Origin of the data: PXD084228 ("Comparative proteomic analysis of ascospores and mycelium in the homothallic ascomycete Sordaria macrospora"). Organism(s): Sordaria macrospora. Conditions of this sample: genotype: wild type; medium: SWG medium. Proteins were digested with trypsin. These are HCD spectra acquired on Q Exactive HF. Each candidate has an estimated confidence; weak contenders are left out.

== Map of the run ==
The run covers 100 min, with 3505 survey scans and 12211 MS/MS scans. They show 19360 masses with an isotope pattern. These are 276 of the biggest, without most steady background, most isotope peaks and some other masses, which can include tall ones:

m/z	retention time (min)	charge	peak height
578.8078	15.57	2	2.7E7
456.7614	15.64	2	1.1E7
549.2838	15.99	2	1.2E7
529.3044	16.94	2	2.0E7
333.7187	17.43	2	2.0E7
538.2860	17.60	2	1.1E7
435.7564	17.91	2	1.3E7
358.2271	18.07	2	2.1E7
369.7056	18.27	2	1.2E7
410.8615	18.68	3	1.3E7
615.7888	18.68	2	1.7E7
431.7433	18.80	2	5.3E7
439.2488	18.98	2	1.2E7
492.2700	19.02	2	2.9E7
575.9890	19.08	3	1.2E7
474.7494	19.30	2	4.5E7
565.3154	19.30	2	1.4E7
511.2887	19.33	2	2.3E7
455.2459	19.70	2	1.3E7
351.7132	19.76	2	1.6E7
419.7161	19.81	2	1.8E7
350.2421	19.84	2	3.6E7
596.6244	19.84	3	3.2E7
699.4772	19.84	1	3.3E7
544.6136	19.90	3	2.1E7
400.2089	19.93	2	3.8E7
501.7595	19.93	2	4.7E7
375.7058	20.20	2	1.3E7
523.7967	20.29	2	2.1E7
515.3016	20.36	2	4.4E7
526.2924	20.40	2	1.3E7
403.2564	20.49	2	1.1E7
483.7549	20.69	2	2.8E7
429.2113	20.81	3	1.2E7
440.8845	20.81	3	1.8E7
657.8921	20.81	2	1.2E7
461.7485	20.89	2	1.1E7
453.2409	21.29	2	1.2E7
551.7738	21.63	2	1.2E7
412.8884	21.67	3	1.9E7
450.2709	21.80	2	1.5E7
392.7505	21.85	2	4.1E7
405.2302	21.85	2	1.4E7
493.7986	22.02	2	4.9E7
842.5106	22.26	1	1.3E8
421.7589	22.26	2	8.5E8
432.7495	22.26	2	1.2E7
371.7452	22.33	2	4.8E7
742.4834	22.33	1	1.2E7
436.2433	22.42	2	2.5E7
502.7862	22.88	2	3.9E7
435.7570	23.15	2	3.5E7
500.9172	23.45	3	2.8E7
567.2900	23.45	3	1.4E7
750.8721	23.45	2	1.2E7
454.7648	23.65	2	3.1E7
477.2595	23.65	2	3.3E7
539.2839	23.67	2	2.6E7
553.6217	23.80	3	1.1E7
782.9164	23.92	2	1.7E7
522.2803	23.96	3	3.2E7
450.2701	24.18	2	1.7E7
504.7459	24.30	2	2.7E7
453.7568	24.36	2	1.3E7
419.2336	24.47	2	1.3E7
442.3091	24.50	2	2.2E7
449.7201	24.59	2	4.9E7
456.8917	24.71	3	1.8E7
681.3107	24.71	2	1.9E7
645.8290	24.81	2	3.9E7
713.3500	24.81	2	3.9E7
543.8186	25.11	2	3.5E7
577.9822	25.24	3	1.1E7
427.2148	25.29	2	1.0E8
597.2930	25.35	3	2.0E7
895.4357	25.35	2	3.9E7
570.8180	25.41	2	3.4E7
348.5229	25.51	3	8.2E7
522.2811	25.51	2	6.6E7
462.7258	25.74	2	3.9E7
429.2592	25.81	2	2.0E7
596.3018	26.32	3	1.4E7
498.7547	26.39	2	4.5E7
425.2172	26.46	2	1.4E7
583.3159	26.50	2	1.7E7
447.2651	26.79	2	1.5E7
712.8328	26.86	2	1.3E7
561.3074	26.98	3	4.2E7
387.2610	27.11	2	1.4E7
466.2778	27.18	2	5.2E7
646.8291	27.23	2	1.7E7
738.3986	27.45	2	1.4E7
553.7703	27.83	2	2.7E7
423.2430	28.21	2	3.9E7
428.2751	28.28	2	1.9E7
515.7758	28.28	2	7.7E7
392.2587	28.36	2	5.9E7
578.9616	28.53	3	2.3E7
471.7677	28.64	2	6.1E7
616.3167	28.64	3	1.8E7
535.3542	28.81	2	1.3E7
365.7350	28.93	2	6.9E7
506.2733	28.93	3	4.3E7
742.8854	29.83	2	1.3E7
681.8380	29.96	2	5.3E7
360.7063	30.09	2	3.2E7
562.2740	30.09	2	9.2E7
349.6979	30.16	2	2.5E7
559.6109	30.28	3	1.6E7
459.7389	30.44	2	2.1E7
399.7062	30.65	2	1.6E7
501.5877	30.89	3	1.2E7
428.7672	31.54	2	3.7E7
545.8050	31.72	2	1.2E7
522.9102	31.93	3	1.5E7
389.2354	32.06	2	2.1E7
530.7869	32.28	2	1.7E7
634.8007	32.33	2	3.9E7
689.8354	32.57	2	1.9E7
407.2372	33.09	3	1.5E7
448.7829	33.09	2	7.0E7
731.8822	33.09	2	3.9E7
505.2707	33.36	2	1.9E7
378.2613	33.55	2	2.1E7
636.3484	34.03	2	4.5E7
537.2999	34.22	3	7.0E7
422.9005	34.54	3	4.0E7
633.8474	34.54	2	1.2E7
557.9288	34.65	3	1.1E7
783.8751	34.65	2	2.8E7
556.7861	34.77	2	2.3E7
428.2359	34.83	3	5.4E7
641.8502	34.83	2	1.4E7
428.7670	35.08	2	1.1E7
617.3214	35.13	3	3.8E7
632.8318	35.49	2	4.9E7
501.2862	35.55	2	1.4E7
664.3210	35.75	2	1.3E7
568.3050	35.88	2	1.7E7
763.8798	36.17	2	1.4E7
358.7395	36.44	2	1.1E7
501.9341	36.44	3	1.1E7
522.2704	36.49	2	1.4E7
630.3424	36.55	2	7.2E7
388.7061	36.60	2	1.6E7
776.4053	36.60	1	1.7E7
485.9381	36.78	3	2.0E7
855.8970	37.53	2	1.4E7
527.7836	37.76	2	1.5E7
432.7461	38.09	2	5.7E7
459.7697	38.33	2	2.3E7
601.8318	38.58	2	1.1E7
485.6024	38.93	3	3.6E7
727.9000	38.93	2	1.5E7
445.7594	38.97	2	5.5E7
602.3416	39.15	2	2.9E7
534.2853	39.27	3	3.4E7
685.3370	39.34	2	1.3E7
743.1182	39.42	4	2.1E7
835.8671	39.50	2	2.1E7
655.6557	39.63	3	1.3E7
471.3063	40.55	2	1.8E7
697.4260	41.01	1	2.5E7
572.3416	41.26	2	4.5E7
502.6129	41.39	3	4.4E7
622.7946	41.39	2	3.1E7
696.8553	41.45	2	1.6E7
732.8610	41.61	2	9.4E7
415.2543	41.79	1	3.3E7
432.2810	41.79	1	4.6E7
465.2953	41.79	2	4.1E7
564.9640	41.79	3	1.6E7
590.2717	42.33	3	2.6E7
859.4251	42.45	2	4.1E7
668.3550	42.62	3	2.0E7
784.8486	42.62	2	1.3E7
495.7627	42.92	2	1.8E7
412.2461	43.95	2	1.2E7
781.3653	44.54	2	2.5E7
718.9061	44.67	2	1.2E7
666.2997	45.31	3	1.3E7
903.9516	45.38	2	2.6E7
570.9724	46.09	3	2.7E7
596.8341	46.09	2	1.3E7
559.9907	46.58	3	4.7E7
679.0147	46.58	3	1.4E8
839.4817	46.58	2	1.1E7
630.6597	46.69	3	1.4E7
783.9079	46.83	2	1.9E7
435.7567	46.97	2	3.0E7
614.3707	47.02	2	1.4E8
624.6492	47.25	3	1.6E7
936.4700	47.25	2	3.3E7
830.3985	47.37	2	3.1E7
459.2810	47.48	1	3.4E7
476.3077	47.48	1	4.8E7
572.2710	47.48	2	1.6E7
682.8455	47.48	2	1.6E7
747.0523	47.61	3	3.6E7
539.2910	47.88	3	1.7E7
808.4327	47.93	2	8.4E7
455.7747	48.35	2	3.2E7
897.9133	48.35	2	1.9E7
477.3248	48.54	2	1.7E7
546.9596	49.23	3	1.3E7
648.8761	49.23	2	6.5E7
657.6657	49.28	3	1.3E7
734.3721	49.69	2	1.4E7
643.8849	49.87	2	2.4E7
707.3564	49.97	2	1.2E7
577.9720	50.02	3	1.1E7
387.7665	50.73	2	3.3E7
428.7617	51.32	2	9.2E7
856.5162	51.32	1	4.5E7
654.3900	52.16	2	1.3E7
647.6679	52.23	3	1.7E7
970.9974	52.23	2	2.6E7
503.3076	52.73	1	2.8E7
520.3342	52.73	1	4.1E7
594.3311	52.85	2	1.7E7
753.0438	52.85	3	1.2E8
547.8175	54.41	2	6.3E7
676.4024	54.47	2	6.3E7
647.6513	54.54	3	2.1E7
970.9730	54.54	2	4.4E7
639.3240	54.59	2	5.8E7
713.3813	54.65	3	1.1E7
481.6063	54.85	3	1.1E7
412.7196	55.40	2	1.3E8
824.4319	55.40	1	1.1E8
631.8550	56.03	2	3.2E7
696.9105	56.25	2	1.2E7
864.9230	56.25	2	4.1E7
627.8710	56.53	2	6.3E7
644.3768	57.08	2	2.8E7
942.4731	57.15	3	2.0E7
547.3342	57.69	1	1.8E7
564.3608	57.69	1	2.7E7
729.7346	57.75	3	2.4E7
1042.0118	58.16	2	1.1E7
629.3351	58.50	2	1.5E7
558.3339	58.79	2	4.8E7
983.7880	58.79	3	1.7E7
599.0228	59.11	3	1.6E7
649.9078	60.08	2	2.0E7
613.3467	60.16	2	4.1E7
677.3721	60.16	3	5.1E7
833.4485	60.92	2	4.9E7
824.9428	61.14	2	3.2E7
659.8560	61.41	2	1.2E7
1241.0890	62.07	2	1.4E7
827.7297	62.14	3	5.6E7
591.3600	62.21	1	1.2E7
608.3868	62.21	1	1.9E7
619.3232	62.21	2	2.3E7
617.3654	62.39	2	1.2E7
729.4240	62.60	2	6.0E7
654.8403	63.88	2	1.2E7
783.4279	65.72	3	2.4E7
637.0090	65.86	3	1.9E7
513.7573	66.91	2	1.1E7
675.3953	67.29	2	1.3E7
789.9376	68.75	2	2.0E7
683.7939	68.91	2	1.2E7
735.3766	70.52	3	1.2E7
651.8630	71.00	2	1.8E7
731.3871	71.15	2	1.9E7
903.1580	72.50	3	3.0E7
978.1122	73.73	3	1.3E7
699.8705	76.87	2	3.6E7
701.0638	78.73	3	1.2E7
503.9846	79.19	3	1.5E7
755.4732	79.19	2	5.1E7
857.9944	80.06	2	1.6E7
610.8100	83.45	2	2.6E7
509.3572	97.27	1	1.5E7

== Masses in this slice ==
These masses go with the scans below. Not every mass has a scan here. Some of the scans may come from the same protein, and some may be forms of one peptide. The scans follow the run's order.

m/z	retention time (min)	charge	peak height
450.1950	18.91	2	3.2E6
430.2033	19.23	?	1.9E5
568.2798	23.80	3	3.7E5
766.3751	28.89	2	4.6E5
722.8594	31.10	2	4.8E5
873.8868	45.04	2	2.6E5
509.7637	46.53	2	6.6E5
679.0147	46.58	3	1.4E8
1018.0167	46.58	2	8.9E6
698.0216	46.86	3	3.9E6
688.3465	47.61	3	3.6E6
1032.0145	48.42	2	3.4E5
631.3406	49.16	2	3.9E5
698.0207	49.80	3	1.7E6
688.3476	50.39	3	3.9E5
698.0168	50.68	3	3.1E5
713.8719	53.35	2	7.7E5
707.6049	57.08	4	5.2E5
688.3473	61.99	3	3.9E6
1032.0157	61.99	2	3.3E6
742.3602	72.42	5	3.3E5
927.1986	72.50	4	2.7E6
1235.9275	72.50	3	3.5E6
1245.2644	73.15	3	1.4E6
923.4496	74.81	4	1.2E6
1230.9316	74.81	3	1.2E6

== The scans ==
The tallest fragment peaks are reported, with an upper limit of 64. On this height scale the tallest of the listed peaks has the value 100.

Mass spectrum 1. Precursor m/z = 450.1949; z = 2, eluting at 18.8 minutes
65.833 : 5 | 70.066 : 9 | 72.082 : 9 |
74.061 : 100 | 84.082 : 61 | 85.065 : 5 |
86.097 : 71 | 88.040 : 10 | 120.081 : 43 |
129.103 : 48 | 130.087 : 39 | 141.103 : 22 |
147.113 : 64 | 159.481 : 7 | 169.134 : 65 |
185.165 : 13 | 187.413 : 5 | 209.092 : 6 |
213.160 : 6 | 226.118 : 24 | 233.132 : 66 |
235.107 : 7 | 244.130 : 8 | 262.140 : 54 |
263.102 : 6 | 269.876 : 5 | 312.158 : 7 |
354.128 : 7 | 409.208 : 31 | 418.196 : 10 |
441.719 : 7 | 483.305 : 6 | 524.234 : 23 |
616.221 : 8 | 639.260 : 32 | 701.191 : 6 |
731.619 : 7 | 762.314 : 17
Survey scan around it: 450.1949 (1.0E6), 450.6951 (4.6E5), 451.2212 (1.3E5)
Top candidate: M(ox)LDDFDK
ID confidence: 95%
Ion assignments:
ion	m/z
imm. K-NH3	84.082
imm. L/I	86.097
imm. D	88.040
imm. F	120.081
y1-H2O	129.103
y1-NH3	130.087
y1	147.113
a2	233.132
DF-CO internal	235.107
y2-H2O	244.130
y2	262.140
DF internal	263.102
y3	409.208
precursor-CH4SO(2+)	418.196
y4	524.234
y5	639.260

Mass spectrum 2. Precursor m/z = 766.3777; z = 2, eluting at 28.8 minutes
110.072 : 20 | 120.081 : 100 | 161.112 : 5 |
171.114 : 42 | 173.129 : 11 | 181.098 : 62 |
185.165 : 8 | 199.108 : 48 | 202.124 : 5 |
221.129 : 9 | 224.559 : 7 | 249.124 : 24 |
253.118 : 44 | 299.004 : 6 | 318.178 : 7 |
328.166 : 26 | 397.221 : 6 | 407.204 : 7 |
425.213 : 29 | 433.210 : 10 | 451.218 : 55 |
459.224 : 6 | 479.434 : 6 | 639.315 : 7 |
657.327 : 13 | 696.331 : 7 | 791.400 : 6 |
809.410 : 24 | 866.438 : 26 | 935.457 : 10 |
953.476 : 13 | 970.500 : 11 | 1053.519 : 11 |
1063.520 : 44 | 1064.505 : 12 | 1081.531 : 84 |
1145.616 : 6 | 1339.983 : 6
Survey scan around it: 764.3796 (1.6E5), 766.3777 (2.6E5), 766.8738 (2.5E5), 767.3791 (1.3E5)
Top candidate: SLSHPSSLGSQPTFS
ID confidence: 99%
Ion assignments:
ion	m/z
imm. H	110.072
imm. F	120.081
LG internal	171.114
a2	173.129
PT-H2O internal	181.098
PT internal	199.108
TF-CO internal	221.129
TF internal	249.124
y2	253.118
a4	397.221
b4-H2O	407.204
b4	425.213
y4-H2O	433.210
y4	451.218
b7	696.331
b8-H2O	791.400
b8	809.410
b9	866.438
b10-H2O	935.457
b10	953.476
b11-H2O	1063.520
b11-NH3	1064.505
b11	1081.531

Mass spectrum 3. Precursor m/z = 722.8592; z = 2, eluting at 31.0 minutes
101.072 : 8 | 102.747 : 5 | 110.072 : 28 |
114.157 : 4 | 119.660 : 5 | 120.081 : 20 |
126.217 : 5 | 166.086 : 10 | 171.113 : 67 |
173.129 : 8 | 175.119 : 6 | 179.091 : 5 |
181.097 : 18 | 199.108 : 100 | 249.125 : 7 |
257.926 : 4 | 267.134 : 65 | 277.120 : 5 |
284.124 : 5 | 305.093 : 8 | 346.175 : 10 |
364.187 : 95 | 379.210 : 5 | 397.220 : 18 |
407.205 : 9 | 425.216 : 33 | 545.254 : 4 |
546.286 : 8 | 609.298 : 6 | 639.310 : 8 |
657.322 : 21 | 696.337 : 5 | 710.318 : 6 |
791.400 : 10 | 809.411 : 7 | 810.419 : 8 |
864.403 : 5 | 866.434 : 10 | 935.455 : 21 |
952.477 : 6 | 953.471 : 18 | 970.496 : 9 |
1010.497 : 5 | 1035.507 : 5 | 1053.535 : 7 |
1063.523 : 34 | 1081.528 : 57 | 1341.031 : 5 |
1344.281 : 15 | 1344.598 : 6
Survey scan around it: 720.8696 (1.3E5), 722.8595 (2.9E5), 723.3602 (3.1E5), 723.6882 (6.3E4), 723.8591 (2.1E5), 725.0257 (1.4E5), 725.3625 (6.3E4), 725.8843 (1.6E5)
Relative to scan 2, this peptide measures about 87.04 Da lighter. Recurring here: that scan's b4, b7, b8, b9, b10 and b11. Moved by the same mass: scan 2's y2 to 166.086 (y1 here), y4 to 364.187 (y3 here).
Top candidate: SLSHPSSLGSQPTF
ID confidence: 99%
Ion assignments:
ion	m/z
imm. Q	101.072
imm. H	110.072
imm. F	120.081
y1	166.086
LG internal	171.113
a2	173.129
PT-H2O internal	181.097
PT internal	199.108
y2-H2O	249.125
y2	267.134
y3-H2O	346.175
y3	364.187
a4	397.220
b4-H2O	407.205
b4	425.216
b6	609.298
b7	696.337
b8-H2O	791.400
b8	809.411
b8 isotope	810.419
b9	866.434
b10-H2O	935.455
b10	953.471
a11	1053.535
b11-H2O	1063.523
b11	1081.528

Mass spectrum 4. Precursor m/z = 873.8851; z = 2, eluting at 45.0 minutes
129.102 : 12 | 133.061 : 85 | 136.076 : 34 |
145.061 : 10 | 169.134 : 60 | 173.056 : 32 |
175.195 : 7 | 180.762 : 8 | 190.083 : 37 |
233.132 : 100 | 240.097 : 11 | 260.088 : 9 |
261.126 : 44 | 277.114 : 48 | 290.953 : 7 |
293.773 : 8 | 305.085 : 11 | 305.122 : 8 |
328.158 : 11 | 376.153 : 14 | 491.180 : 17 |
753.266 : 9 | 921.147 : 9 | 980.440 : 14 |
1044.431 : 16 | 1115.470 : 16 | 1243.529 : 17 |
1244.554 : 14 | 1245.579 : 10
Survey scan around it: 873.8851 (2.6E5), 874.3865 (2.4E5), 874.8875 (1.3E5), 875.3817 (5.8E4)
Top candidate: M(ox)LDDFDKYAQQVSGN
ID confidence: 99%
Ion assignments:
ion	m/z
y1	133.061
imm. Y	136.076
SG internal	145.061
y2-NH3	173.056
y2	190.083
a2	233.132
y3-NH3	260.088
b2	261.126
y3	277.114
AQQ internal	328.158
b3	376.153
b4	491.180
b8-CH4SO	980.440
b8	1044.431
b9	1115.470
b10	1243.529

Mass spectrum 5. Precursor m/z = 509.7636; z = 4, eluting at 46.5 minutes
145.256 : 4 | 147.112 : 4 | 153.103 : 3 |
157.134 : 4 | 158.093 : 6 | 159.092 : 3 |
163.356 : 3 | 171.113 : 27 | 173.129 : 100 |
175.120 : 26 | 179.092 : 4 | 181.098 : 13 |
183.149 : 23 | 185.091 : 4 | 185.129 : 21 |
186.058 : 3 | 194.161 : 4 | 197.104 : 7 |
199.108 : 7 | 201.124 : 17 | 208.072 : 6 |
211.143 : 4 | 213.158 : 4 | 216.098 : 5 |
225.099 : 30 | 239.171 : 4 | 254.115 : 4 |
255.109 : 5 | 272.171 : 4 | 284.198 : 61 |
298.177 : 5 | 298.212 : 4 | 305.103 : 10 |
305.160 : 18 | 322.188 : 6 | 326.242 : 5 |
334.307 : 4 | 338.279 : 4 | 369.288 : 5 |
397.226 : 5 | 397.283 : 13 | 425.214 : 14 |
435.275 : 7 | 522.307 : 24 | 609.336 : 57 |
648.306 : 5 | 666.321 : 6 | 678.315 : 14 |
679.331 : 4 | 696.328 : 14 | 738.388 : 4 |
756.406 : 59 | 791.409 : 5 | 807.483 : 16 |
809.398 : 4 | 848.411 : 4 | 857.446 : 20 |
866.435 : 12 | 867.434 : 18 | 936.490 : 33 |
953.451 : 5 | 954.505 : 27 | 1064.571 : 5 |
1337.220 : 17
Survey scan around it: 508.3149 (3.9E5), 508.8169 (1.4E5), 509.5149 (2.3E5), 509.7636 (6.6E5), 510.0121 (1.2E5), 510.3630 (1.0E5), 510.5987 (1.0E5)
Top candidate: SLSHPSSLGSQPTFSSLFR picked at isotope +1
ID confidence: 99%
Ion assignments:
ion	m/z
y1-NH3	158.093
LG internal	171.113
a2	173.129
y1	175.120
PT-H2O internal	181.098
PS internal	185.091
SH-CO internal	197.104
PT internal	199.108
b2	201.124
SQ internal	216.098
SH internal	225.099
y2-NH3	305.160
y2	322.188
b4	425.214
y3	435.275
y4	522.307
y5	609.336
b7-H2O	678.315
b7	696.328
y6-H2O	738.388
y6	756.406
b8-H2O	791.409
y7	857.446
b9	866.435
b9 isotope	867.434
y8-H2O	936.490
y8	954.505

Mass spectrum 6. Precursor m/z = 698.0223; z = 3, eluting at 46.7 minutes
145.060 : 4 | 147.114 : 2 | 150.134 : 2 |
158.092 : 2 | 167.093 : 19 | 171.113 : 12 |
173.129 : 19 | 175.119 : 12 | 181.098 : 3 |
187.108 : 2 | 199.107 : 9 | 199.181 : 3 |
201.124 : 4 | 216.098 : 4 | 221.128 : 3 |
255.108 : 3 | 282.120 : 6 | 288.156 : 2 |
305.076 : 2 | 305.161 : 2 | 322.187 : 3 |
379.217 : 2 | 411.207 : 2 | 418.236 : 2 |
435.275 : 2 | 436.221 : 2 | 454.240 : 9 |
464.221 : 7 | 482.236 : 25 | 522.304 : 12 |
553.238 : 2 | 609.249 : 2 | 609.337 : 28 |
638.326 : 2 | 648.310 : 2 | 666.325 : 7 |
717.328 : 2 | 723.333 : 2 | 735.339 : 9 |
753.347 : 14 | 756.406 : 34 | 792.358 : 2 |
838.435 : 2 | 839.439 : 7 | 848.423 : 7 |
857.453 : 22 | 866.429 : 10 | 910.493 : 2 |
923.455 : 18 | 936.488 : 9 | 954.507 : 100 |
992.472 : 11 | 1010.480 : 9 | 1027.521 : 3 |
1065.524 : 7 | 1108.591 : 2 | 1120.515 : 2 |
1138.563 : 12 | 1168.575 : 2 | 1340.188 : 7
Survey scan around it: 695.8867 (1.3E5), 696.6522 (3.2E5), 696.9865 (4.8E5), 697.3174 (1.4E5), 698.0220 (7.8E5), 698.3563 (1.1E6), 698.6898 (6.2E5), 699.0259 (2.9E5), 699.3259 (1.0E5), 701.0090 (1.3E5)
Top candidate: SLSH(cam)PSSLGSQPTFSSLFR
ID confidence: 85%
Ion assignments:
ion	m/z
GS internal	145.060
y1-NH3	158.092
LG internal	171.113
a2	173.129
y1	175.119
PT-H2O internal	181.098
PT internal	199.107
b2	201.124
SQ internal	216.098
SH(cam) internal	282.120
b3	288.156
y2-NH3	305.161
y2	322.187
y3	435.275
a4	454.240
b4-H2O	464.221
b4	482.236
y4	522.304
y5	609.337
a6	638.326
b6-H2O	648.310
b6	666.325
b7-H2O	735.339
b7	753.347
y6	756.406
y7-H2O	839.439
b8-H2O	848.423
y7	857.453
b8	866.429
b9	923.455
y8-H2O	936.488
y8	954.507
b10-H2O	992.472

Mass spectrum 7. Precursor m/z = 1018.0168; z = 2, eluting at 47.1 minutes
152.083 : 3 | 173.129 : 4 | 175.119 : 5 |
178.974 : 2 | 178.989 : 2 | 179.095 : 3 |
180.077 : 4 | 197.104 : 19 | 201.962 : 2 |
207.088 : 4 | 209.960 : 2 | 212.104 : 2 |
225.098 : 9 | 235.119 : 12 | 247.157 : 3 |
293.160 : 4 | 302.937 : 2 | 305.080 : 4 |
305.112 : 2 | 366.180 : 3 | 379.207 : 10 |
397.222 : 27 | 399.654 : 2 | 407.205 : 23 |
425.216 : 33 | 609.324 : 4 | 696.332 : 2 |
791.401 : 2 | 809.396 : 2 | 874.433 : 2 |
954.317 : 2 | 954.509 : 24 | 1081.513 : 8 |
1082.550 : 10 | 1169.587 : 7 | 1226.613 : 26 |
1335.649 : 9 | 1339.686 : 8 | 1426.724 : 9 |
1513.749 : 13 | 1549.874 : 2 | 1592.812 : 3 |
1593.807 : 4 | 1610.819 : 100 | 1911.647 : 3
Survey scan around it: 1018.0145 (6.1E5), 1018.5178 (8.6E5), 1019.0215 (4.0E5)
Relative to scan 6, the neutral mass is about 57.03 Da lighter. The peaks in common include that scan's y1, y5 and y8. Shifted by that mass: scan 6's b4 to 425.216, b7 to 696.332.
Top candidate: SLSHPSSLGSQPTFSSLFR
ID confidence: 99%
Ion assignments:
ion	m/z
a2	173.129
y1	175.119
SH-CO internal	197.104
SH-H2O internal	207.088
SH internal	225.098
HP internal	235.119
a4	397.222
b4-H2O	407.205
b4	425.216
y5	609.324
b7	696.332
b8-H2O	791.401
y16(2+)	874.433
y8	954.509
b11	1081.513
y9	1082.550
y10	1169.587
y11	1226.613
y12	1339.686
b14	1426.724
b15	1513.749
y15-H2O	1592.812
y15-NH3	1593.807
y15	1610.819

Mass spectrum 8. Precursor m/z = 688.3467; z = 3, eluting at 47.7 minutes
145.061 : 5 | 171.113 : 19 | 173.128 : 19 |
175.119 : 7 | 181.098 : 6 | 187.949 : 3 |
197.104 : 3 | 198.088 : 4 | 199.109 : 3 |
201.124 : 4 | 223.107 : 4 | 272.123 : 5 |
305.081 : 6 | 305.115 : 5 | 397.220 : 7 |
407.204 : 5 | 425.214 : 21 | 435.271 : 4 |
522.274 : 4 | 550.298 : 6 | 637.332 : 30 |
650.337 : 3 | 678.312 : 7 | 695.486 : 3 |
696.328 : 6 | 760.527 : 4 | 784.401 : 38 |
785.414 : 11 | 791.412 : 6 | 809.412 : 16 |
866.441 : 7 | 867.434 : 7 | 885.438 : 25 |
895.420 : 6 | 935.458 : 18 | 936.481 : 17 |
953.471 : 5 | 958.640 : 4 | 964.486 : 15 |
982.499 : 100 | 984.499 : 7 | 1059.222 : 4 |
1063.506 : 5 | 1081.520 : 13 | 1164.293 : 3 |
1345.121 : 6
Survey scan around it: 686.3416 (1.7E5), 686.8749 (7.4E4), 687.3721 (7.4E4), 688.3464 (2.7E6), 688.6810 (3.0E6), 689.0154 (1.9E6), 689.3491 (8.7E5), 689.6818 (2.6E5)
Against scan 7, the neutral mass is about 28.00 Da heavier. Recurring here: that scan's b4, b7, b11 and y1. Shifted by that mass: scan 7's y5 to 637.332, y8 to 982.499.
Top candidate: SLSHPSSLGSQPTFSS(fo)LFR
ID confidence: 85%
Ion assignments:
ion	m/z
GS internal	145.061
LG internal	171.113
a2	173.128
y1	175.119
PT-H2O internal	181.098
PT internal	199.109
b2	201.124
PSS internal	272.123
a4	397.220
b4-H2O	407.204
b4	425.214
y3	435.271
b5	522.274
y4	550.298
y5	637.332
b7-H2O	678.312
b7	696.328
y6	784.401
b8-H2O	791.412
b8	809.412
b9	866.441
y7-H2O	867.434
y7	885.438
b10-H2O	935.458
b10	953.471
y8-H2O	964.486
y8	982.499
b11-H2O	1063.506
b11	1081.520

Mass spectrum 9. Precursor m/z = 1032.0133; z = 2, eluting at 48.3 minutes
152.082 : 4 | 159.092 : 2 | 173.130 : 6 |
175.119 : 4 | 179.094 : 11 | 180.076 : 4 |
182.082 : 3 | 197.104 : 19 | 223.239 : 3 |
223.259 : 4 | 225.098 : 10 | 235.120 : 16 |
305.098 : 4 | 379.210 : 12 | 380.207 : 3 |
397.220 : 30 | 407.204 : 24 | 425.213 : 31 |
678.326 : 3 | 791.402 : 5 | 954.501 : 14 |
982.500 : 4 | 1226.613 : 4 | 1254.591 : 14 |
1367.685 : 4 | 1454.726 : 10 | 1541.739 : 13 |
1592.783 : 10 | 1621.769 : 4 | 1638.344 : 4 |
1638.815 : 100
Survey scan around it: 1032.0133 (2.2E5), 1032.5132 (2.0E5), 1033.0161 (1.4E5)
Top candidate: SLSHPSSLGS(fo)QPTFSSLFR
ID confidence: 15%
Other contenders: SLSHPSSLGSQPTFS(fo)SLFR (prob. 10%); SLSHPSSLGSQPTFSS(fo)LFR (prob. 10%)
These differ only in where the modification sits.
Ion assignments for the leading candidate:
ion	m/z
a2	173.130
y1	175.119
SH-CO internal	197.104
SH internal	225.098
HP internal	235.120
a4	397.220
b4-H2O	407.204
b4	425.213
b7-H2O	678.326
b8-H2O	791.402
y8	954.501
y11	1254.591
y12	1367.685
y13	1454.726
b15	1541.739
y15-NH3	1621.769
y15	1638.815

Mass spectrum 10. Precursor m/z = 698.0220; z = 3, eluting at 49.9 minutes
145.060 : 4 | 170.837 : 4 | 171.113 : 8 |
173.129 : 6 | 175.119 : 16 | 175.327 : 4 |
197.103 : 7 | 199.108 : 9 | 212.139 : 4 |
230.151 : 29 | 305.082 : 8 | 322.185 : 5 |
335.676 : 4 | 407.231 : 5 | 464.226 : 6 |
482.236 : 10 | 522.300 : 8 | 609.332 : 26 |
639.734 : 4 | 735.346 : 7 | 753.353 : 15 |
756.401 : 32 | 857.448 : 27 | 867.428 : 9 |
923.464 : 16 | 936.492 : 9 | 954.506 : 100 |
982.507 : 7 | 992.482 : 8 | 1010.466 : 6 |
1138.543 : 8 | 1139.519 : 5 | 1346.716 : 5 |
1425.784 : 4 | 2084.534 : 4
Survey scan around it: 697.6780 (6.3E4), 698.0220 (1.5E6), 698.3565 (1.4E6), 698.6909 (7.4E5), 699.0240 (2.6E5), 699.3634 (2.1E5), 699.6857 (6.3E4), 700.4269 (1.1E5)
Same precursor as scan 6, but 3 min later. A modification may sit on another residue here, which would move the fragments between the two sites. The peaks in common include that scan's b9, y1, y2, y4, y5, y6, y7 and y8.
Top candidate: (cam)-SLSHPSSLGSQPTFSSLFR
ID confidence: 75%
Other contenders: SLSH(cam)PSSLGSQPTFSSLFR (prob. 15%)
These differ only in where the modification sits.
Ion assignments for the leading candidate:
ion	m/z
b1	145.060
LG internal	171.113
y1	175.119
PT internal	199.108
a2	230.151
y2	322.185
b4-H2O	464.226
b4	482.236
y4	522.300
y5	609.332
b7-H2O	735.346
b7	753.353
y6	756.401
y7	857.448
b9	923.464
y8-H2O	936.492
y8	954.506
b10-H2O	992.482
b11	1138.543

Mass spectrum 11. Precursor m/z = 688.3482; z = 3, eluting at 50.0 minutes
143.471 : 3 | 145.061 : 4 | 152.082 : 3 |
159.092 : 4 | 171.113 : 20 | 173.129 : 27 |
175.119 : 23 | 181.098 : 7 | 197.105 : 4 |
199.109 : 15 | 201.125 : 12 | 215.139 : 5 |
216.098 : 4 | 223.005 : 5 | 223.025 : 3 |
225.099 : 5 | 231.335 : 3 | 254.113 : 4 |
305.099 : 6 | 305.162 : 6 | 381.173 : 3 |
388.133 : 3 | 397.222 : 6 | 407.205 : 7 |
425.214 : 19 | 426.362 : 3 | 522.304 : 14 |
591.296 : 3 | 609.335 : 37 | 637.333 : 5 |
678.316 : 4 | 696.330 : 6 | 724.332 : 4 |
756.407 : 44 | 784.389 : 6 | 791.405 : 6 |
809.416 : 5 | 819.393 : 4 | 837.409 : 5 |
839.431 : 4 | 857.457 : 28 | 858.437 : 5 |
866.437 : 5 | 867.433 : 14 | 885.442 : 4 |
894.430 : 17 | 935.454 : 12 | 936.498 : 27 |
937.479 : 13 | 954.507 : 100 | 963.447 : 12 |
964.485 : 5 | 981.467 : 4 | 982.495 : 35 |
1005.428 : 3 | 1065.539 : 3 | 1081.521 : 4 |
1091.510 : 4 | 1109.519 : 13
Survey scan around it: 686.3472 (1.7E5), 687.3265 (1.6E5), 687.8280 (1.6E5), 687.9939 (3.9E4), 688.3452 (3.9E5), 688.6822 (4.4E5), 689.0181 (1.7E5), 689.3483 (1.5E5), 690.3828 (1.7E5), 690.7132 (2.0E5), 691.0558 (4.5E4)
Same precursor as scan 8, but 2 min later. A modification may sit on another residue here, which would move the fragments between the two sites. The peaks in common include scan 8's b2, b4, b7, b8, b9 and y1.
Top candidate: SLSHPSSLGS(fo)QPTFSSLFR
ID confidence: 85%
Ion assignments:
ion	m/z
LG internal	171.113
a2	173.129
y1	175.119
PT-H2O internal	181.098
SH-CO internal	197.105
PT internal	199.109
b2	201.125
SH internal	225.099
y2-NH3	305.162
a4	397.222
b4-H2O	407.205
b4	425.214
y4	522.304
b6-H2O	591.296
y5	609.335
b7-H2O	678.316
b7	696.330
y6	756.407
b8-H2O	791.405
b8	809.416
y7-H2O	839.431
y7	857.457
b9	866.437
y8-H2O	936.498
y8-NH3	937.479
y8	954.507
b10-H2O	963.447
b10	981.467
y9-NH3	1065.539
b11-H2O	1091.510
b11	1109.519

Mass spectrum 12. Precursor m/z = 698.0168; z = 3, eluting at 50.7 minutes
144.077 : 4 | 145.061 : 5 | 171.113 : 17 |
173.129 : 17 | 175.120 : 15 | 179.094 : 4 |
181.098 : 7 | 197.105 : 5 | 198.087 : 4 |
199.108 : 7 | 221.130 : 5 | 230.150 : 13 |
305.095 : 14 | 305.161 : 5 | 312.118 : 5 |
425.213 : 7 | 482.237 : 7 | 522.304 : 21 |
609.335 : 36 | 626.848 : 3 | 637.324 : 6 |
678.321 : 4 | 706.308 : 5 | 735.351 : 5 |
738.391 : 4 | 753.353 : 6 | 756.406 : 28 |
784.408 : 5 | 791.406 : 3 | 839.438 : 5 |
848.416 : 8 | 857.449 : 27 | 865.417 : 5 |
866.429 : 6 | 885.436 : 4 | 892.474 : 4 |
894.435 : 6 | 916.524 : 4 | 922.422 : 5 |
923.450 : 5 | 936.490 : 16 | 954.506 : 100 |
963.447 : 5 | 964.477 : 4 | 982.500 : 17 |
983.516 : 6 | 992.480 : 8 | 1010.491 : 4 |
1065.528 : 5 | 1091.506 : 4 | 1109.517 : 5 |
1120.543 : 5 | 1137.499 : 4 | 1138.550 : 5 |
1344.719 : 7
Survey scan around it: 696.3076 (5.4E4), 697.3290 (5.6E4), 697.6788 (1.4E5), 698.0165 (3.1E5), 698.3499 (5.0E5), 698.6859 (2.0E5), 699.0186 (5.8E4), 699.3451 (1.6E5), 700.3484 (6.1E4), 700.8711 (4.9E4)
Top candidate: SLSH(cam)PSSLGSQPTFSSLFR
ID confidence: 45%
Other contenders: (cam)-SLSHPSSLGSQPTFSSLFR (prob. 40%)
These differ only in where the modification sits.
Ion assignments for the leading candidate:
ion	m/z
GS internal	145.061
LG internal	171.113
a2	173.129
y1	175.120
PT-H2O internal	181.098
PT internal	199.108
y2-NH3	305.161
b4	482.237
y4	522.304
y5	609.335
b7-H2O	735.351
y6-H2O	738.391
b7	753.353
y6	756.406
y7-H2O	839.438
b8-H2O	848.416
y7	857.449
b8	866.429
y16-NH3(2+)	894.435
b9	923.450
y8-H2O	936.490
y8	954.506
a10	982.500
b10-H2O	992.480
b10	1010.491
y9-NH3	1065.528
b11-H2O	1120.543
b11	1138.550

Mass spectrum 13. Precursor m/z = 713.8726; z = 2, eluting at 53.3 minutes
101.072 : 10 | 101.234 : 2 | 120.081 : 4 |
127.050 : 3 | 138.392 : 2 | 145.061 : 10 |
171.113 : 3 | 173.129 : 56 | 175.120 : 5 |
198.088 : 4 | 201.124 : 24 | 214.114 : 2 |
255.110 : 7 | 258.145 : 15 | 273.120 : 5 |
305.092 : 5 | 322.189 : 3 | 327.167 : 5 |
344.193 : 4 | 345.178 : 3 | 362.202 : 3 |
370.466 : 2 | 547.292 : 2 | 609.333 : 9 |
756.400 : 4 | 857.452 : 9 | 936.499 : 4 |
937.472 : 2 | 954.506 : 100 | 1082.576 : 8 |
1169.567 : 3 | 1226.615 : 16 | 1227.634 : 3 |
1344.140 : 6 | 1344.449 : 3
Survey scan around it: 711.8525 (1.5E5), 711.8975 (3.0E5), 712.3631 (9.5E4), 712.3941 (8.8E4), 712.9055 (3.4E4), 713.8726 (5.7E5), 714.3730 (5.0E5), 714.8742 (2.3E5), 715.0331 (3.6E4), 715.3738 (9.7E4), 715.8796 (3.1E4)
Against scan 7, the neutral mass is about 608.29 Da lighter. The peaks in common include that scan's y1, y5, y8 and y11.
Top candidate: SLGSQPTFSSLFR
ID confidence: 99%
Ion assignments:
ion	m/z
imm. Q	101.072
imm. F	120.081
GS-H2O internal	127.050
GS internal	145.061
LG internal	171.113
a2	173.129
y1	175.120
b2	201.124
GSQ-H2O internal	255.110
b3	258.145
GSQ internal	273.120
y2	322.189
b4-H2O	327.167
b4	345.178
y5	609.333
y6	756.400
y7	857.452
y8-H2O	936.499
y8-NH3	937.472
y8	954.506
y9	1082.576
y11	1226.615

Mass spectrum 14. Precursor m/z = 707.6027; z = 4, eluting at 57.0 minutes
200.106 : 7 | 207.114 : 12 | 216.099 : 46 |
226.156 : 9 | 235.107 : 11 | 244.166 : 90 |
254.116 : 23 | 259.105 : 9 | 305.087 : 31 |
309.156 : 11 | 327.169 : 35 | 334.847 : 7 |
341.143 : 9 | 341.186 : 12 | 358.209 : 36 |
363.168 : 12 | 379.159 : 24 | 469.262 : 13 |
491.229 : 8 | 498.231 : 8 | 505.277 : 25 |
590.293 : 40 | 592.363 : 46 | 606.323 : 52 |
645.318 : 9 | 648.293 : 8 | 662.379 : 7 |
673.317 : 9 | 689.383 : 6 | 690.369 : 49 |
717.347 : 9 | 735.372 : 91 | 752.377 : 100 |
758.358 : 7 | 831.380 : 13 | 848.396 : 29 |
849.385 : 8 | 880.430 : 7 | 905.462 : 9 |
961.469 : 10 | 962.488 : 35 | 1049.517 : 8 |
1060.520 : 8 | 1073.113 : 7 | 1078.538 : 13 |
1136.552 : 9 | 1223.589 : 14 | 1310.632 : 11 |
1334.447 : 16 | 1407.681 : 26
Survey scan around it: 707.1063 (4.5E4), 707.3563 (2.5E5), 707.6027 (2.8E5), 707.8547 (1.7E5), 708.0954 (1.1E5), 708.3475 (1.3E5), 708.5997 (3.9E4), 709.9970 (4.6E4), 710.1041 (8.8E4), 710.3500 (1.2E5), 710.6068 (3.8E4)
Top candidate: YAQQVSGNIGSSLIPSSSSGGIETFNPK picked at isotope +2
ID confidence: 70%
Other contenders: YAQQVSGN(deam)IGSSLIPSSSSGGIETFNPK picked at isotope +1 (prob. 25%)
Either deamidation, or the instrument picked a heavier isotope.
Ion assignments for the leading candidate:
ion	m/z
a2	207.114
y2-H2O	226.156
b2	235.107
y2	244.166
SGN internal	259.105
y3-NH3	341.186
y3	358.209
b3	363.168
b4	491.229
y4	505.277
b5	590.293
y5	606.323
y6-H2O	717.347
y6	735.372
y15-NH3(2+)	752.377
b8	848.396
y8	905.462
b9	961.469
y9	962.488
y10	1049.517
y11	1136.552
y12	1223.589
y13	1310.632
y14	1407.681

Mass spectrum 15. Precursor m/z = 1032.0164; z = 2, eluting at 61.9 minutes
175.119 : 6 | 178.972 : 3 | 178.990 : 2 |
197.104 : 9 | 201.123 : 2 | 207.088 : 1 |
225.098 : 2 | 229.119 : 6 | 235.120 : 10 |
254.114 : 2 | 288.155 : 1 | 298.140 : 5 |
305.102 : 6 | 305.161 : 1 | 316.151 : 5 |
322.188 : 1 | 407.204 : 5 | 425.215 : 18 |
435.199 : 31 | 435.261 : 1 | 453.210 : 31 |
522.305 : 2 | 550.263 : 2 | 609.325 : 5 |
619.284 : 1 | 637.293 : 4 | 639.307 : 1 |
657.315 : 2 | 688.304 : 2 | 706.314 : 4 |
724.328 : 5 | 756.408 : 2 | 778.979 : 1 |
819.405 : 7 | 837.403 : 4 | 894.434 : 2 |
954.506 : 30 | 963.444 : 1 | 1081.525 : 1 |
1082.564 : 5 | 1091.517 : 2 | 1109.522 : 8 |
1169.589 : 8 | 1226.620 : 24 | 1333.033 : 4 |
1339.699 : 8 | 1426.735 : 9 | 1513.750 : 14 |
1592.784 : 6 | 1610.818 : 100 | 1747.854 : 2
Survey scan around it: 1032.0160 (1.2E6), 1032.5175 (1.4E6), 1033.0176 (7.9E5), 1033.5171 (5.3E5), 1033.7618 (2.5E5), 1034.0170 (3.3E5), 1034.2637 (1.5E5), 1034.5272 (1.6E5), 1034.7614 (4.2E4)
Same neutral mass as scan 11, at another charge, but 12 min later. A modification may sit on another residue here, which would move the fragments between the two sites. Shared peaks include that scan's b11, y1, y4, y6 and y8.
Top candidate: (fo)-SLSHPSSLGSQPTFSSLFR
ID confidence: 70%
Other contenders: S(fo)LSHPSSLGSQPTFSSLFR (prob. 10%); SLS(fo)HPSSLGSQPTFSSLFR (prob. 5%)
These differ only in where the modification sits.
Ion assignments for the leading candidate:
ion	m/z
y1	175.119
SH-CO internal	197.104
a2	201.123
SH-H2O internal	207.088
SH internal	225.098
b2	229.119
HP internal	235.120
a3	288.155
b3-H2O	298.140
y2-NH3	305.161
b3	316.151
y2	322.188
a4	425.215
b4-H2O	435.199
b4	453.210
y4	522.305
b5	550.263
b6-H2O	619.284
b6	637.293
b7-H2O	706.314
b7	724.328
y6	756.408
b8-H2O	819.405
b9	894.434
y8	954.506
a11	1081.525
y9	1082.564
b11-H2O	1091.517
b11	1109.522
y10	1169.589
y11	1226.620
y12	1339.699
y13	1426.735
y15	1610.818

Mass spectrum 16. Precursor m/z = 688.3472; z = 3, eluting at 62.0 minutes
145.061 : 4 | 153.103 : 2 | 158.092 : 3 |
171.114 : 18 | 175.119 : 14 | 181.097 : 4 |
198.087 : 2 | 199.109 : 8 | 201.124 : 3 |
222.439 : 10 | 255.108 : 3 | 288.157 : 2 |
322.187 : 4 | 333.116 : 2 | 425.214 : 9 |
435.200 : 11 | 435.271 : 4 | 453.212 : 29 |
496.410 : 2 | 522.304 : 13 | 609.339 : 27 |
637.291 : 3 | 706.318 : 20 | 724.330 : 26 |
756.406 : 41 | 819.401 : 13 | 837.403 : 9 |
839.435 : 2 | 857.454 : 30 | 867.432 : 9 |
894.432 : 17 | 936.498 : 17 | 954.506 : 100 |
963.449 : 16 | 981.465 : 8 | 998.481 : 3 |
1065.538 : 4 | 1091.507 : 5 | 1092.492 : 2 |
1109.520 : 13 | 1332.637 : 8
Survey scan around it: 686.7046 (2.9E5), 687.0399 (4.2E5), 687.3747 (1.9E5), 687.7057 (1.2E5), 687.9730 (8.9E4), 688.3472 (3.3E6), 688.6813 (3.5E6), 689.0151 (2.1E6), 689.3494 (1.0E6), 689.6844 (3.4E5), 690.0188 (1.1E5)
Top candidate: (fo)-SLSHPSSLGSQPTFSSLFR
ID confidence: 35%
Other contenders: SLS(fo)HPSSLGSQPTFSSLFR (prob. 25%); SLSHPS(fo)SLGSQPTFSSLFR (prob. 20%)
These differ only in where the modification sits.
Ion assignments for the leading candidate:
ion	m/z
GS internal	145.061
y1-NH3	158.092
LG internal	171.114
y1	175.119
PT-H2O internal	181.097
PT internal	199.109
a2	201.124
a3	288.157
y2	322.187
a4	425.214
b4-H2O	435.200
y3	435.271
b4	453.212
y4	522.304
y5	609.339
b6	637.291
b7-H2O	706.318
b7	724.330
y6	756.406
b8-H2O	819.401
b8	837.403
y7-H2O	839.435
y7	857.454
b9	894.432
y8-H2O	936.498
y8	954.506
b10-H2O	963.449
b10	981.465
y9-NH3	1065.538
b11-H2O	1091.507
b11-NH3	1092.492
b11	1109.520

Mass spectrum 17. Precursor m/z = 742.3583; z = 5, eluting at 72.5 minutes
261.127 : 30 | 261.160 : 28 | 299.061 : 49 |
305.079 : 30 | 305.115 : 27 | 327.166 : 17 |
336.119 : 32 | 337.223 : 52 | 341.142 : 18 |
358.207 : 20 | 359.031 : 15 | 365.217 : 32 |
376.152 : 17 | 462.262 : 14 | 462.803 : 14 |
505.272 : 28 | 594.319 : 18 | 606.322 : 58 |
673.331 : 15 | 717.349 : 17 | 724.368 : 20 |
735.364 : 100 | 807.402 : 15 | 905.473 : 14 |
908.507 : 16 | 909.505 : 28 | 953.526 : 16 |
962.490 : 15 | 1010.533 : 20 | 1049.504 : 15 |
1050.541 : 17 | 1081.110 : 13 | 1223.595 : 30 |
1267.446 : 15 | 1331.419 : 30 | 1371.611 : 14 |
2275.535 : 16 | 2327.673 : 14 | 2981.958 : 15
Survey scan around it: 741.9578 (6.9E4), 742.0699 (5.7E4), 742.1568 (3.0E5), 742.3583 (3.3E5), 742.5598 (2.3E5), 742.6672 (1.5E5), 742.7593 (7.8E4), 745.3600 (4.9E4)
Top candidate: M(ox)LDDFDKYAQQVSGNIGSSLIPSSSSGGIETFNPK picked at isotope +2
ID confidence: 40%
Other contenders: M(ox)LDDFDKYAQQVSGN(deam)IGSSLIPSSSSGGIETFNPK picked at isotope +1 (prob. 35%); M(ox)LDDFDKYAQQ(deam)VSGNIGSSLIPSSSSGGIETFNPK picked at isotope +1 (prob. 10%); M(ox)LDDFDKYAQ(deam)QVSGNIGSSLIPSSSSGGIETFNPK picked at isotope +1 (prob. 10%)
Either deamidation, or the instrument picked a heavier isotope.
Ion assignments for the leading candidate:
ion	m/z
b2	261.127
y3	358.207
b3	376.152
y4	505.272
y5	606.322
y6-H2O	717.349
y6	735.364
y8	905.473
y9	962.490
y12	1223.595

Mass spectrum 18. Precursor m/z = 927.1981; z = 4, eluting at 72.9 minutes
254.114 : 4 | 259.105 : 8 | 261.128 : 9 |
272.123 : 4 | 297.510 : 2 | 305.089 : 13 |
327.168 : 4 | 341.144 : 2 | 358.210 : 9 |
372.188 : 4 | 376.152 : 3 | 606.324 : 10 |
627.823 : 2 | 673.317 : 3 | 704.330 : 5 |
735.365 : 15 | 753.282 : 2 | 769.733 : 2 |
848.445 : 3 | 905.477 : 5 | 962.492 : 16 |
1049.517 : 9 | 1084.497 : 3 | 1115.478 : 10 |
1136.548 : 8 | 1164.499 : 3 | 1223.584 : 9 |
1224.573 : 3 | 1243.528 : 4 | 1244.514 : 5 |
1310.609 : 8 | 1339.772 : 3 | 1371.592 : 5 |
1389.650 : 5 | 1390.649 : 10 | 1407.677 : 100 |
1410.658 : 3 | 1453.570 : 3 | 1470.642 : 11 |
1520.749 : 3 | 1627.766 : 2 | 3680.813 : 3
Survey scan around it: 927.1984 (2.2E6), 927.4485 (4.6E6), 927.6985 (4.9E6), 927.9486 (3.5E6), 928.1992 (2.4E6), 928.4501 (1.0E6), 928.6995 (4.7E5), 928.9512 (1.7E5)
Compared with scan 4, this peptide measures about 1959.01 Da heavier. Recurring here: that scan's b2, b3, b9 and b10.
Top candidate: M(ox)LDDFDKYAQQVSGNIGSSLIPSSSSGGIETFNPK
ID confidence: 99%
Ion assignments:
ion	m/z
PSS-H2O internal	254.114
SGN internal	259.105
b2	261.128
PSS internal	272.123
y3	358.210
QVSG internal	372.188
b3	376.152
y5	606.324
y14(2+)	704.330
y6	735.365
b6	753.282
y7	848.445
y8	905.477
y9	962.492
y10	1049.517
b20-H2O(2+)	1084.497
b9	1115.478
y11	1136.548
y12	1223.584
b10	1243.528
y13	1310.609
b11	1371.592
y14-H2O	1389.650
y14-NH3	1390.649
y14	1407.677
b12	1470.642
y15	1520.749

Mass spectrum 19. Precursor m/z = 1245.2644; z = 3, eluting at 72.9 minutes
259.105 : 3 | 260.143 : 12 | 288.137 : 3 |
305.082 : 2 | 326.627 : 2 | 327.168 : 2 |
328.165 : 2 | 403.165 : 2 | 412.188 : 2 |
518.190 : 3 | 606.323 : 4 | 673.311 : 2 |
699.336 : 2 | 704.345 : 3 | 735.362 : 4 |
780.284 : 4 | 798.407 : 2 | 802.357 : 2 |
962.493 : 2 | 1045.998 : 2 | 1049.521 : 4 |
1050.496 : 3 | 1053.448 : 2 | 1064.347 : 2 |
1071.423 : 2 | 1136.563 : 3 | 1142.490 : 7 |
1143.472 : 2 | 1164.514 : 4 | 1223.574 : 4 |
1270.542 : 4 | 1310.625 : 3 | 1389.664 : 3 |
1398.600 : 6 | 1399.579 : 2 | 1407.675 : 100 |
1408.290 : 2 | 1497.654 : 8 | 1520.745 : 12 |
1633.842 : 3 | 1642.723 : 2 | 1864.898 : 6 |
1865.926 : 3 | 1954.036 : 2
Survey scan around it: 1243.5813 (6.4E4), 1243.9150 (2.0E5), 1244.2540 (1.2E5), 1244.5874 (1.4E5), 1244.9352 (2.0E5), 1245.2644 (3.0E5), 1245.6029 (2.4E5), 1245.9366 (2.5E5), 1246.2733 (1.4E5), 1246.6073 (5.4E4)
Top candidate: (fo)-M(ox)LDDFDKYAQQVSGNIGSSLIPSSSSGGIETFNPK
ID confidence: 30%
Ion assignments:
ion	m/z
SGN internal	259.105
y5	606.323
y14(2+)	704.345
y6	735.362
y9	962.493
y10	1049.521
y11	1136.563
b9	1143.472
y12	1223.574
y13	1310.625
y14-H2O	1389.664
b11	1399.579
y14	1407.675
y15	1520.745
y16	1633.842
b14	1642.723
y19	1864.898

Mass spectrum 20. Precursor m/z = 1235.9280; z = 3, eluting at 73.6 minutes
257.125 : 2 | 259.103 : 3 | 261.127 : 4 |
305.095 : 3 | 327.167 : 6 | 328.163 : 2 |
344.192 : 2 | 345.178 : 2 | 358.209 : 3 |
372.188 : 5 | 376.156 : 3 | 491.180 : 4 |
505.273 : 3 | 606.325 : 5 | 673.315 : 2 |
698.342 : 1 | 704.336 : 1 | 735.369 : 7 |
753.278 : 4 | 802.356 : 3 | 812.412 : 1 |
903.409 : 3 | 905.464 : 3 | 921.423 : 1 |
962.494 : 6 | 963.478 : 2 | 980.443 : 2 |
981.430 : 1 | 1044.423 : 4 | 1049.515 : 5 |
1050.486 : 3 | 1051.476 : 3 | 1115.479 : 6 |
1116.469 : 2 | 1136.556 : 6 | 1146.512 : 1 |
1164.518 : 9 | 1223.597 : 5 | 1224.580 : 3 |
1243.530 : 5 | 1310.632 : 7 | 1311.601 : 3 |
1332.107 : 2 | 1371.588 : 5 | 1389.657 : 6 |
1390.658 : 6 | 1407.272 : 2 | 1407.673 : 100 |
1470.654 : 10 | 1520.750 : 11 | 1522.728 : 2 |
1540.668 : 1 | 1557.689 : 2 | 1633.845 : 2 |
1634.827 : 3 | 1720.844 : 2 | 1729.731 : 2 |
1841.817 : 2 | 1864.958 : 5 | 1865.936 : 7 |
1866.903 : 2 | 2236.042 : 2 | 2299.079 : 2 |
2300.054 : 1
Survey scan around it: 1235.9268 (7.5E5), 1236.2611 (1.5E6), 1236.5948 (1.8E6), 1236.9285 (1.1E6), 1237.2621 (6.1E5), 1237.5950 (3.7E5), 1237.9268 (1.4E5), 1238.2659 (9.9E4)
The same neutral mass as scan 18, at another charge. Recurring here: scan 18's y9, y10, y11, y12, y13, y14, y14(2+) and y15.
Top candidate: M(ox)LDDFDKYAQQVSGNIGSSLIPSSSSGGIETFNPK
ID confidence: 99%
Ion assignments:
ion	m/z
QQ internal	257.125
SGN internal	259.103
b2	261.127
AQQ internal	328.163
IGSS internal	345.178
y3	358.209
QVSG internal	372.188
b3	376.156
b4	491.180
y4	505.273
y5	606.325
y14(2+)	704.336
y6	735.369
b6	753.278
y8	905.464
b16(2+)	921.423
y9	962.494
b8	1044.423
y10	1049.515
b9-CH4SO	1051.476
b9	1115.479
y11	1136.556
y12	1223.597
b10	1243.530
y13	1310.632
b11	1371.588
y14-H2O	1389.657
y14-NH3	1390.658
y14	1407.673
b12	1470.654
y15	1520.750
b13-NH3	1540.668
b13	1557.689
y16	1633.845
y17	1720.844
b16	1841.817
y19	1864.958
b21	2299.079

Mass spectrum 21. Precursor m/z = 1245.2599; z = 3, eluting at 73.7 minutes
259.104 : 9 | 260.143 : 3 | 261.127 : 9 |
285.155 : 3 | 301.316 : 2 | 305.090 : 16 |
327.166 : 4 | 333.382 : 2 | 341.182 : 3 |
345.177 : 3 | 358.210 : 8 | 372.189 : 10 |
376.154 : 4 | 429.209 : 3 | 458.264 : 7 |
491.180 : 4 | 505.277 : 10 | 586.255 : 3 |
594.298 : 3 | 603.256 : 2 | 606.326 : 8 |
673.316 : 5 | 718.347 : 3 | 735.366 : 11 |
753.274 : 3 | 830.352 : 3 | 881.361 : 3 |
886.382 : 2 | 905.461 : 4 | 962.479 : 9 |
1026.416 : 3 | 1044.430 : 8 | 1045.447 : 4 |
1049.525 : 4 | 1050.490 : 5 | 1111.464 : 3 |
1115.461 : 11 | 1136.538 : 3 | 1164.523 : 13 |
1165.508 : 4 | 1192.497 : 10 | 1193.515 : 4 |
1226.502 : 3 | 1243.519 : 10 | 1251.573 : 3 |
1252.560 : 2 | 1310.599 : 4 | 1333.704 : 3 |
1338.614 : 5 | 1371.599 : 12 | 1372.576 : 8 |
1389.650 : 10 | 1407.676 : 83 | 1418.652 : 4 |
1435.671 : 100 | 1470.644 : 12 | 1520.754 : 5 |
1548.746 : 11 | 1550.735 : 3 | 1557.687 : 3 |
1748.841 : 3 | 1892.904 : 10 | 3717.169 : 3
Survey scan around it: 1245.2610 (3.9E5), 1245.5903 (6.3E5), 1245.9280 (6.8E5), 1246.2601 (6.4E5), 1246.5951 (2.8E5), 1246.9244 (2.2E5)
Relative to scan 18, the neutral mass is about 27.99 Da heavier. Recurring here: scan 18's b12, y3, y5, y6, y8, y9, y10 and y11. Moved by the same mass: that scan's y12 to 1251.573, y13 to 1338.614, y14 to 1435.671, y15 to 1548.746.
Top candidate: M(ox)LDDFDKYAQQVSGNIGSSLIPSS(fo)SSGGIETFNPK
ID confidence: 60%
Other contenders: M(ox)LDDFDKYAQQVSGNIGSSLIPSSS(fo)SGGIETFNPK (prob. 10%); M(ox)LDDFDKYAQQVSGNIGSSLIPS(fo)SSSGGIETFNPK (prob. 5%); M(ox)LDDFDKYAQQVSGNIGSS(fo)LIPSSSSGGIETFNPK (prob. 5%)
These differ only in where the modification sits.
Ion assignments for the leading candidate:
ion	m/z
SGN internal	259.104
b2	261.127
GNI internal	285.155
y3-NH3	341.182
IGSS internal	345.177
y3	358.210
QVSG internal	372.189
b3	376.154
b4	491.180
y4	505.277
y5	606.326
y14(2+)	718.347
y6	735.366
b6	753.274
b7	881.361
y8	905.461
y9	962.479
b8-H2O	1026.416
b8	1044.430
y10	1049.525
b9	1115.461
y11	1136.538
b10-NH3	1226.502
b10	1243.519
y12	1251.573
y13	1338.614
b11	1371.599
y14-NH3	1418.652
y14	1435.671
b12	1470.644
y15	1548.746
b13	1557.687
y17	1748.841
y19	1892.904

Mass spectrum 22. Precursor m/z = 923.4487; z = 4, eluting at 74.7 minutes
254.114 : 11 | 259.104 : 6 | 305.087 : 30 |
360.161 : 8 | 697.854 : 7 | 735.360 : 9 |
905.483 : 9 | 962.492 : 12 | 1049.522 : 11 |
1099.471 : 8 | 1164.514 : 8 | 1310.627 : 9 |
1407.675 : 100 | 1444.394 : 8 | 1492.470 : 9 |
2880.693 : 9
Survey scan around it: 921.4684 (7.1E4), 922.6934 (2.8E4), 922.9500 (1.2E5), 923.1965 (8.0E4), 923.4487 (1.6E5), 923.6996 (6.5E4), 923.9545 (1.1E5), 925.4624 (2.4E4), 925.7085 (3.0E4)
Top candidate: MLDDFDKYAQQVSGNIGSSLIPSSSSGGIETFNPK picked at isotope +1
ID confidence: 50%
Other contenders: MLDDFDKYAQQVSGN(deam)IGSSLIPSSSSGGIETFNPK (prob. 5%)
Either deamidation, or the instrument picked a heavier isotope.
Ion assignments for the leading candidate:
ion	m/z
SGN internal	259.104
b3	360.161
y6	735.360
y8	905.483
y9	962.492
y10	1049.522
b9	1099.471
y13	1310.627
y14	1407.675

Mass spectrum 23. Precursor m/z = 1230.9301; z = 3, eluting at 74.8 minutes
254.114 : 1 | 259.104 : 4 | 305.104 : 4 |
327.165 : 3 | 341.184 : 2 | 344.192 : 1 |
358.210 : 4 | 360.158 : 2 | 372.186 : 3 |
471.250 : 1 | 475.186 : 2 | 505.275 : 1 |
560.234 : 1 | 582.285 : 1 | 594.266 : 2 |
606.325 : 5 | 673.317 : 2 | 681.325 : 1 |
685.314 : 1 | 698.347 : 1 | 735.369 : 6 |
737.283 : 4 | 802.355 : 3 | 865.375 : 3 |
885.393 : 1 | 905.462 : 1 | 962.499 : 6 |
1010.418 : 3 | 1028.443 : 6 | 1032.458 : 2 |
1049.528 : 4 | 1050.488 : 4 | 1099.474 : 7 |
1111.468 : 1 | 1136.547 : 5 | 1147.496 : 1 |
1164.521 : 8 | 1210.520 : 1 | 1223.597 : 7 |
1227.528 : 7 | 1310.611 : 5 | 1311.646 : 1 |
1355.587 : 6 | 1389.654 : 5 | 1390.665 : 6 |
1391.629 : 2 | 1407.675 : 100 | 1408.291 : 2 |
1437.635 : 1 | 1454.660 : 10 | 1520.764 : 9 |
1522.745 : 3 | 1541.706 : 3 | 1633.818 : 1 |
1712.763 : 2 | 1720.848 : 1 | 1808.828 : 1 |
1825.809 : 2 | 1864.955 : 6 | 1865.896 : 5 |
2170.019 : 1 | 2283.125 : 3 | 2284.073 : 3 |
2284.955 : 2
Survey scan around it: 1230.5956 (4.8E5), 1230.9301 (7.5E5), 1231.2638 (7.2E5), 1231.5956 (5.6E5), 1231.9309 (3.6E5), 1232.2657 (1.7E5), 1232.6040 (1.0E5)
Top candidate: MLDDFDKYAQQVSGNIGSSLIPSSSSGGIETFNPK picked at isotope +1
ID confidence: 98%
Ion assignments:
ion	m/z
SGN internal	259.104
y3-NH3	341.184
y3	358.210
b3	360.158
QVSG internal	372.186
b4	475.186
y4	505.275
y5	606.325
y6	735.369
b6	737.283
b7	865.375
y8	905.462
y9	962.499
b8-H2O	1010.418
b8	1028.443
y10	1049.528
b9	1099.474
y11	1136.547
b10-NH3	1210.520
y12	1223.597
b10	1227.528
y13	1310.611
b11	1355.587
y14-H2O	1389.654
y14-NH3	1390.665
y14	1407.675
b12-NH3	1437.635
b12	1454.660
y15	1520.764
b13	1541.706
y16	1633.818
b15	1712.763
y17	1720.848
b16-NH3	1808.828
b16	1825.809
y19	1864.955
b20	2170.019
b21	2283.125

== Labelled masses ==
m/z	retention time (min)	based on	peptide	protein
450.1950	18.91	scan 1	M(ox)LDDFDK	SHSP domain-containing protein (A0A8S8ZPG0)
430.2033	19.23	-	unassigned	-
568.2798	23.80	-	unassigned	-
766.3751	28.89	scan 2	SLSHPSSLGSQPTFS	SHSP domain-containing protein (A0A8S8ZPG0)
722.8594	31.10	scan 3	SLSHPSSLGSQPTF	SHSP domain-containing protein (A0A8S8ZPG0)
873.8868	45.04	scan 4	M(ox)LDDFDKYAQQVSGN	SHSP domain-containing protein (A0A8S8ZPG0)
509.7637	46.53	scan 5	SLSHPSSLGSQPTFSSLFR picked at isotope +1	SHSP domain-containing protein (A0A8S8ZPG0)
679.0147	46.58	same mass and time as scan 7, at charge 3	SLSHPSSLGSQPTFSSLFR	SHSP domain-containing protein (A0A8S8ZPG0)
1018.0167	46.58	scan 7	SLSHPSSLGSQPTFSSLFR	SHSP domain-containing protein (A0A8S8ZPG0)
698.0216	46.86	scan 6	SLSH(cam)PSSLGSQPTFSSLFR	SHSP domain-containing protein (A0A8S8ZPG0)
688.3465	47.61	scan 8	SLSHPSSLGSQPTFSS(fo)LFR	SHSP domain-containing protein (A0A8S8ZPG0)
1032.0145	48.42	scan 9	SLSHPSSLGS(fo)QPTFSSLFR (only a guess)	SHSP domain-containing protein (A0A8S8ZPG0), if the peptide is right
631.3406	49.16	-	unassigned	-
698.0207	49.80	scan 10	(cam)-SLSHPSSLGSQPTFSSLFR (site uncertain)	SHSP domain-containing protein (A0A8S8ZPG0)
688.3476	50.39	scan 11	SLSHPSSLGS(fo)QPTFSSLFR	SHSP domain-containing protein (A0A8S8ZPG0)
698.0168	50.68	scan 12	SLSH(cam)PSSLGSQPTFSSLFR (site uncertain)	SHSP domain-containing protein (A0A8S8ZPG0)
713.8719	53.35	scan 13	SLGSQPTFSSLFR	SHSP domain-containing protein (A0A8S8ZPG0)
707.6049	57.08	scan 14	YAQQVSGNIGSSLIPSSSSGGIETFNPK picked at isotope +2 (uncertain)	SHSP domain-containing protein (A0A8S8ZPG0)
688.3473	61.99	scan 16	(fo)-SLSHPSSLGSQPTFSSLFR (only a guess)	SHSP domain-containing protein (A0A8S8ZPG0), if the peptide is right
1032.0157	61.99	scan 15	(fo)-SLSHPSSLGSQPTFSSLFR (site uncertain)	SHSP domain-containing protein (A0A8S8ZPG0)
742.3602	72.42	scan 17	M(ox)LDDFDKYAQQVSGNIGSSLIPSSSSGGIETFNPK picked at isotope +2 (uncertain)	SHSP domain-containing protein (A0A8S8ZPG0)
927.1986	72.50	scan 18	M(ox)LDDFDKYAQQVSGNIGSSLIPSSSSGGIETFNPK	SHSP domain-containing protein (A0A8S8ZPG0)
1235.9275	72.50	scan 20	M(ox)LDDFDKYAQQVSGNIGSSLIPSSSSGGIETFNPK	SHSP domain-containing protein (A0A8S8ZPG0)
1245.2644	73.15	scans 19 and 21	M(ox)LDDFDKYAQQVSGNIGSSLIPSS(fo)SSGGIETFNPK (site uncertain)	SHSP domain-containing protein (A0A8S8ZPG0)
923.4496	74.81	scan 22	MLDDFDKYAQQVSGNIGSSLIPSSSSGGIETFNPK picked at isotope +1 (only a guess)	SHSP domain-containing protein (A0A8S8ZPG0), if the peptide is right
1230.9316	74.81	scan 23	MLDDFDKYAQQVSGNIGSSLIPSSSSGGIETFNPK picked at isotope +1	SHSP domain-containing protein (A0A8S8ZPG0)

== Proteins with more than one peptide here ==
- Scans 1, 2, 3, 4, 5, 6, 7, 8, 10, 11, 12, 13, 14, 15, 17, 18, 20, 21 and 23: 8 peptides of SHSP domain-containing protein (SMACR_09240, A0A8S8ZPG0). These scans cover residues 8-61 of its 208 residues. Scans 9, 16, 19 and 22 may belong here too.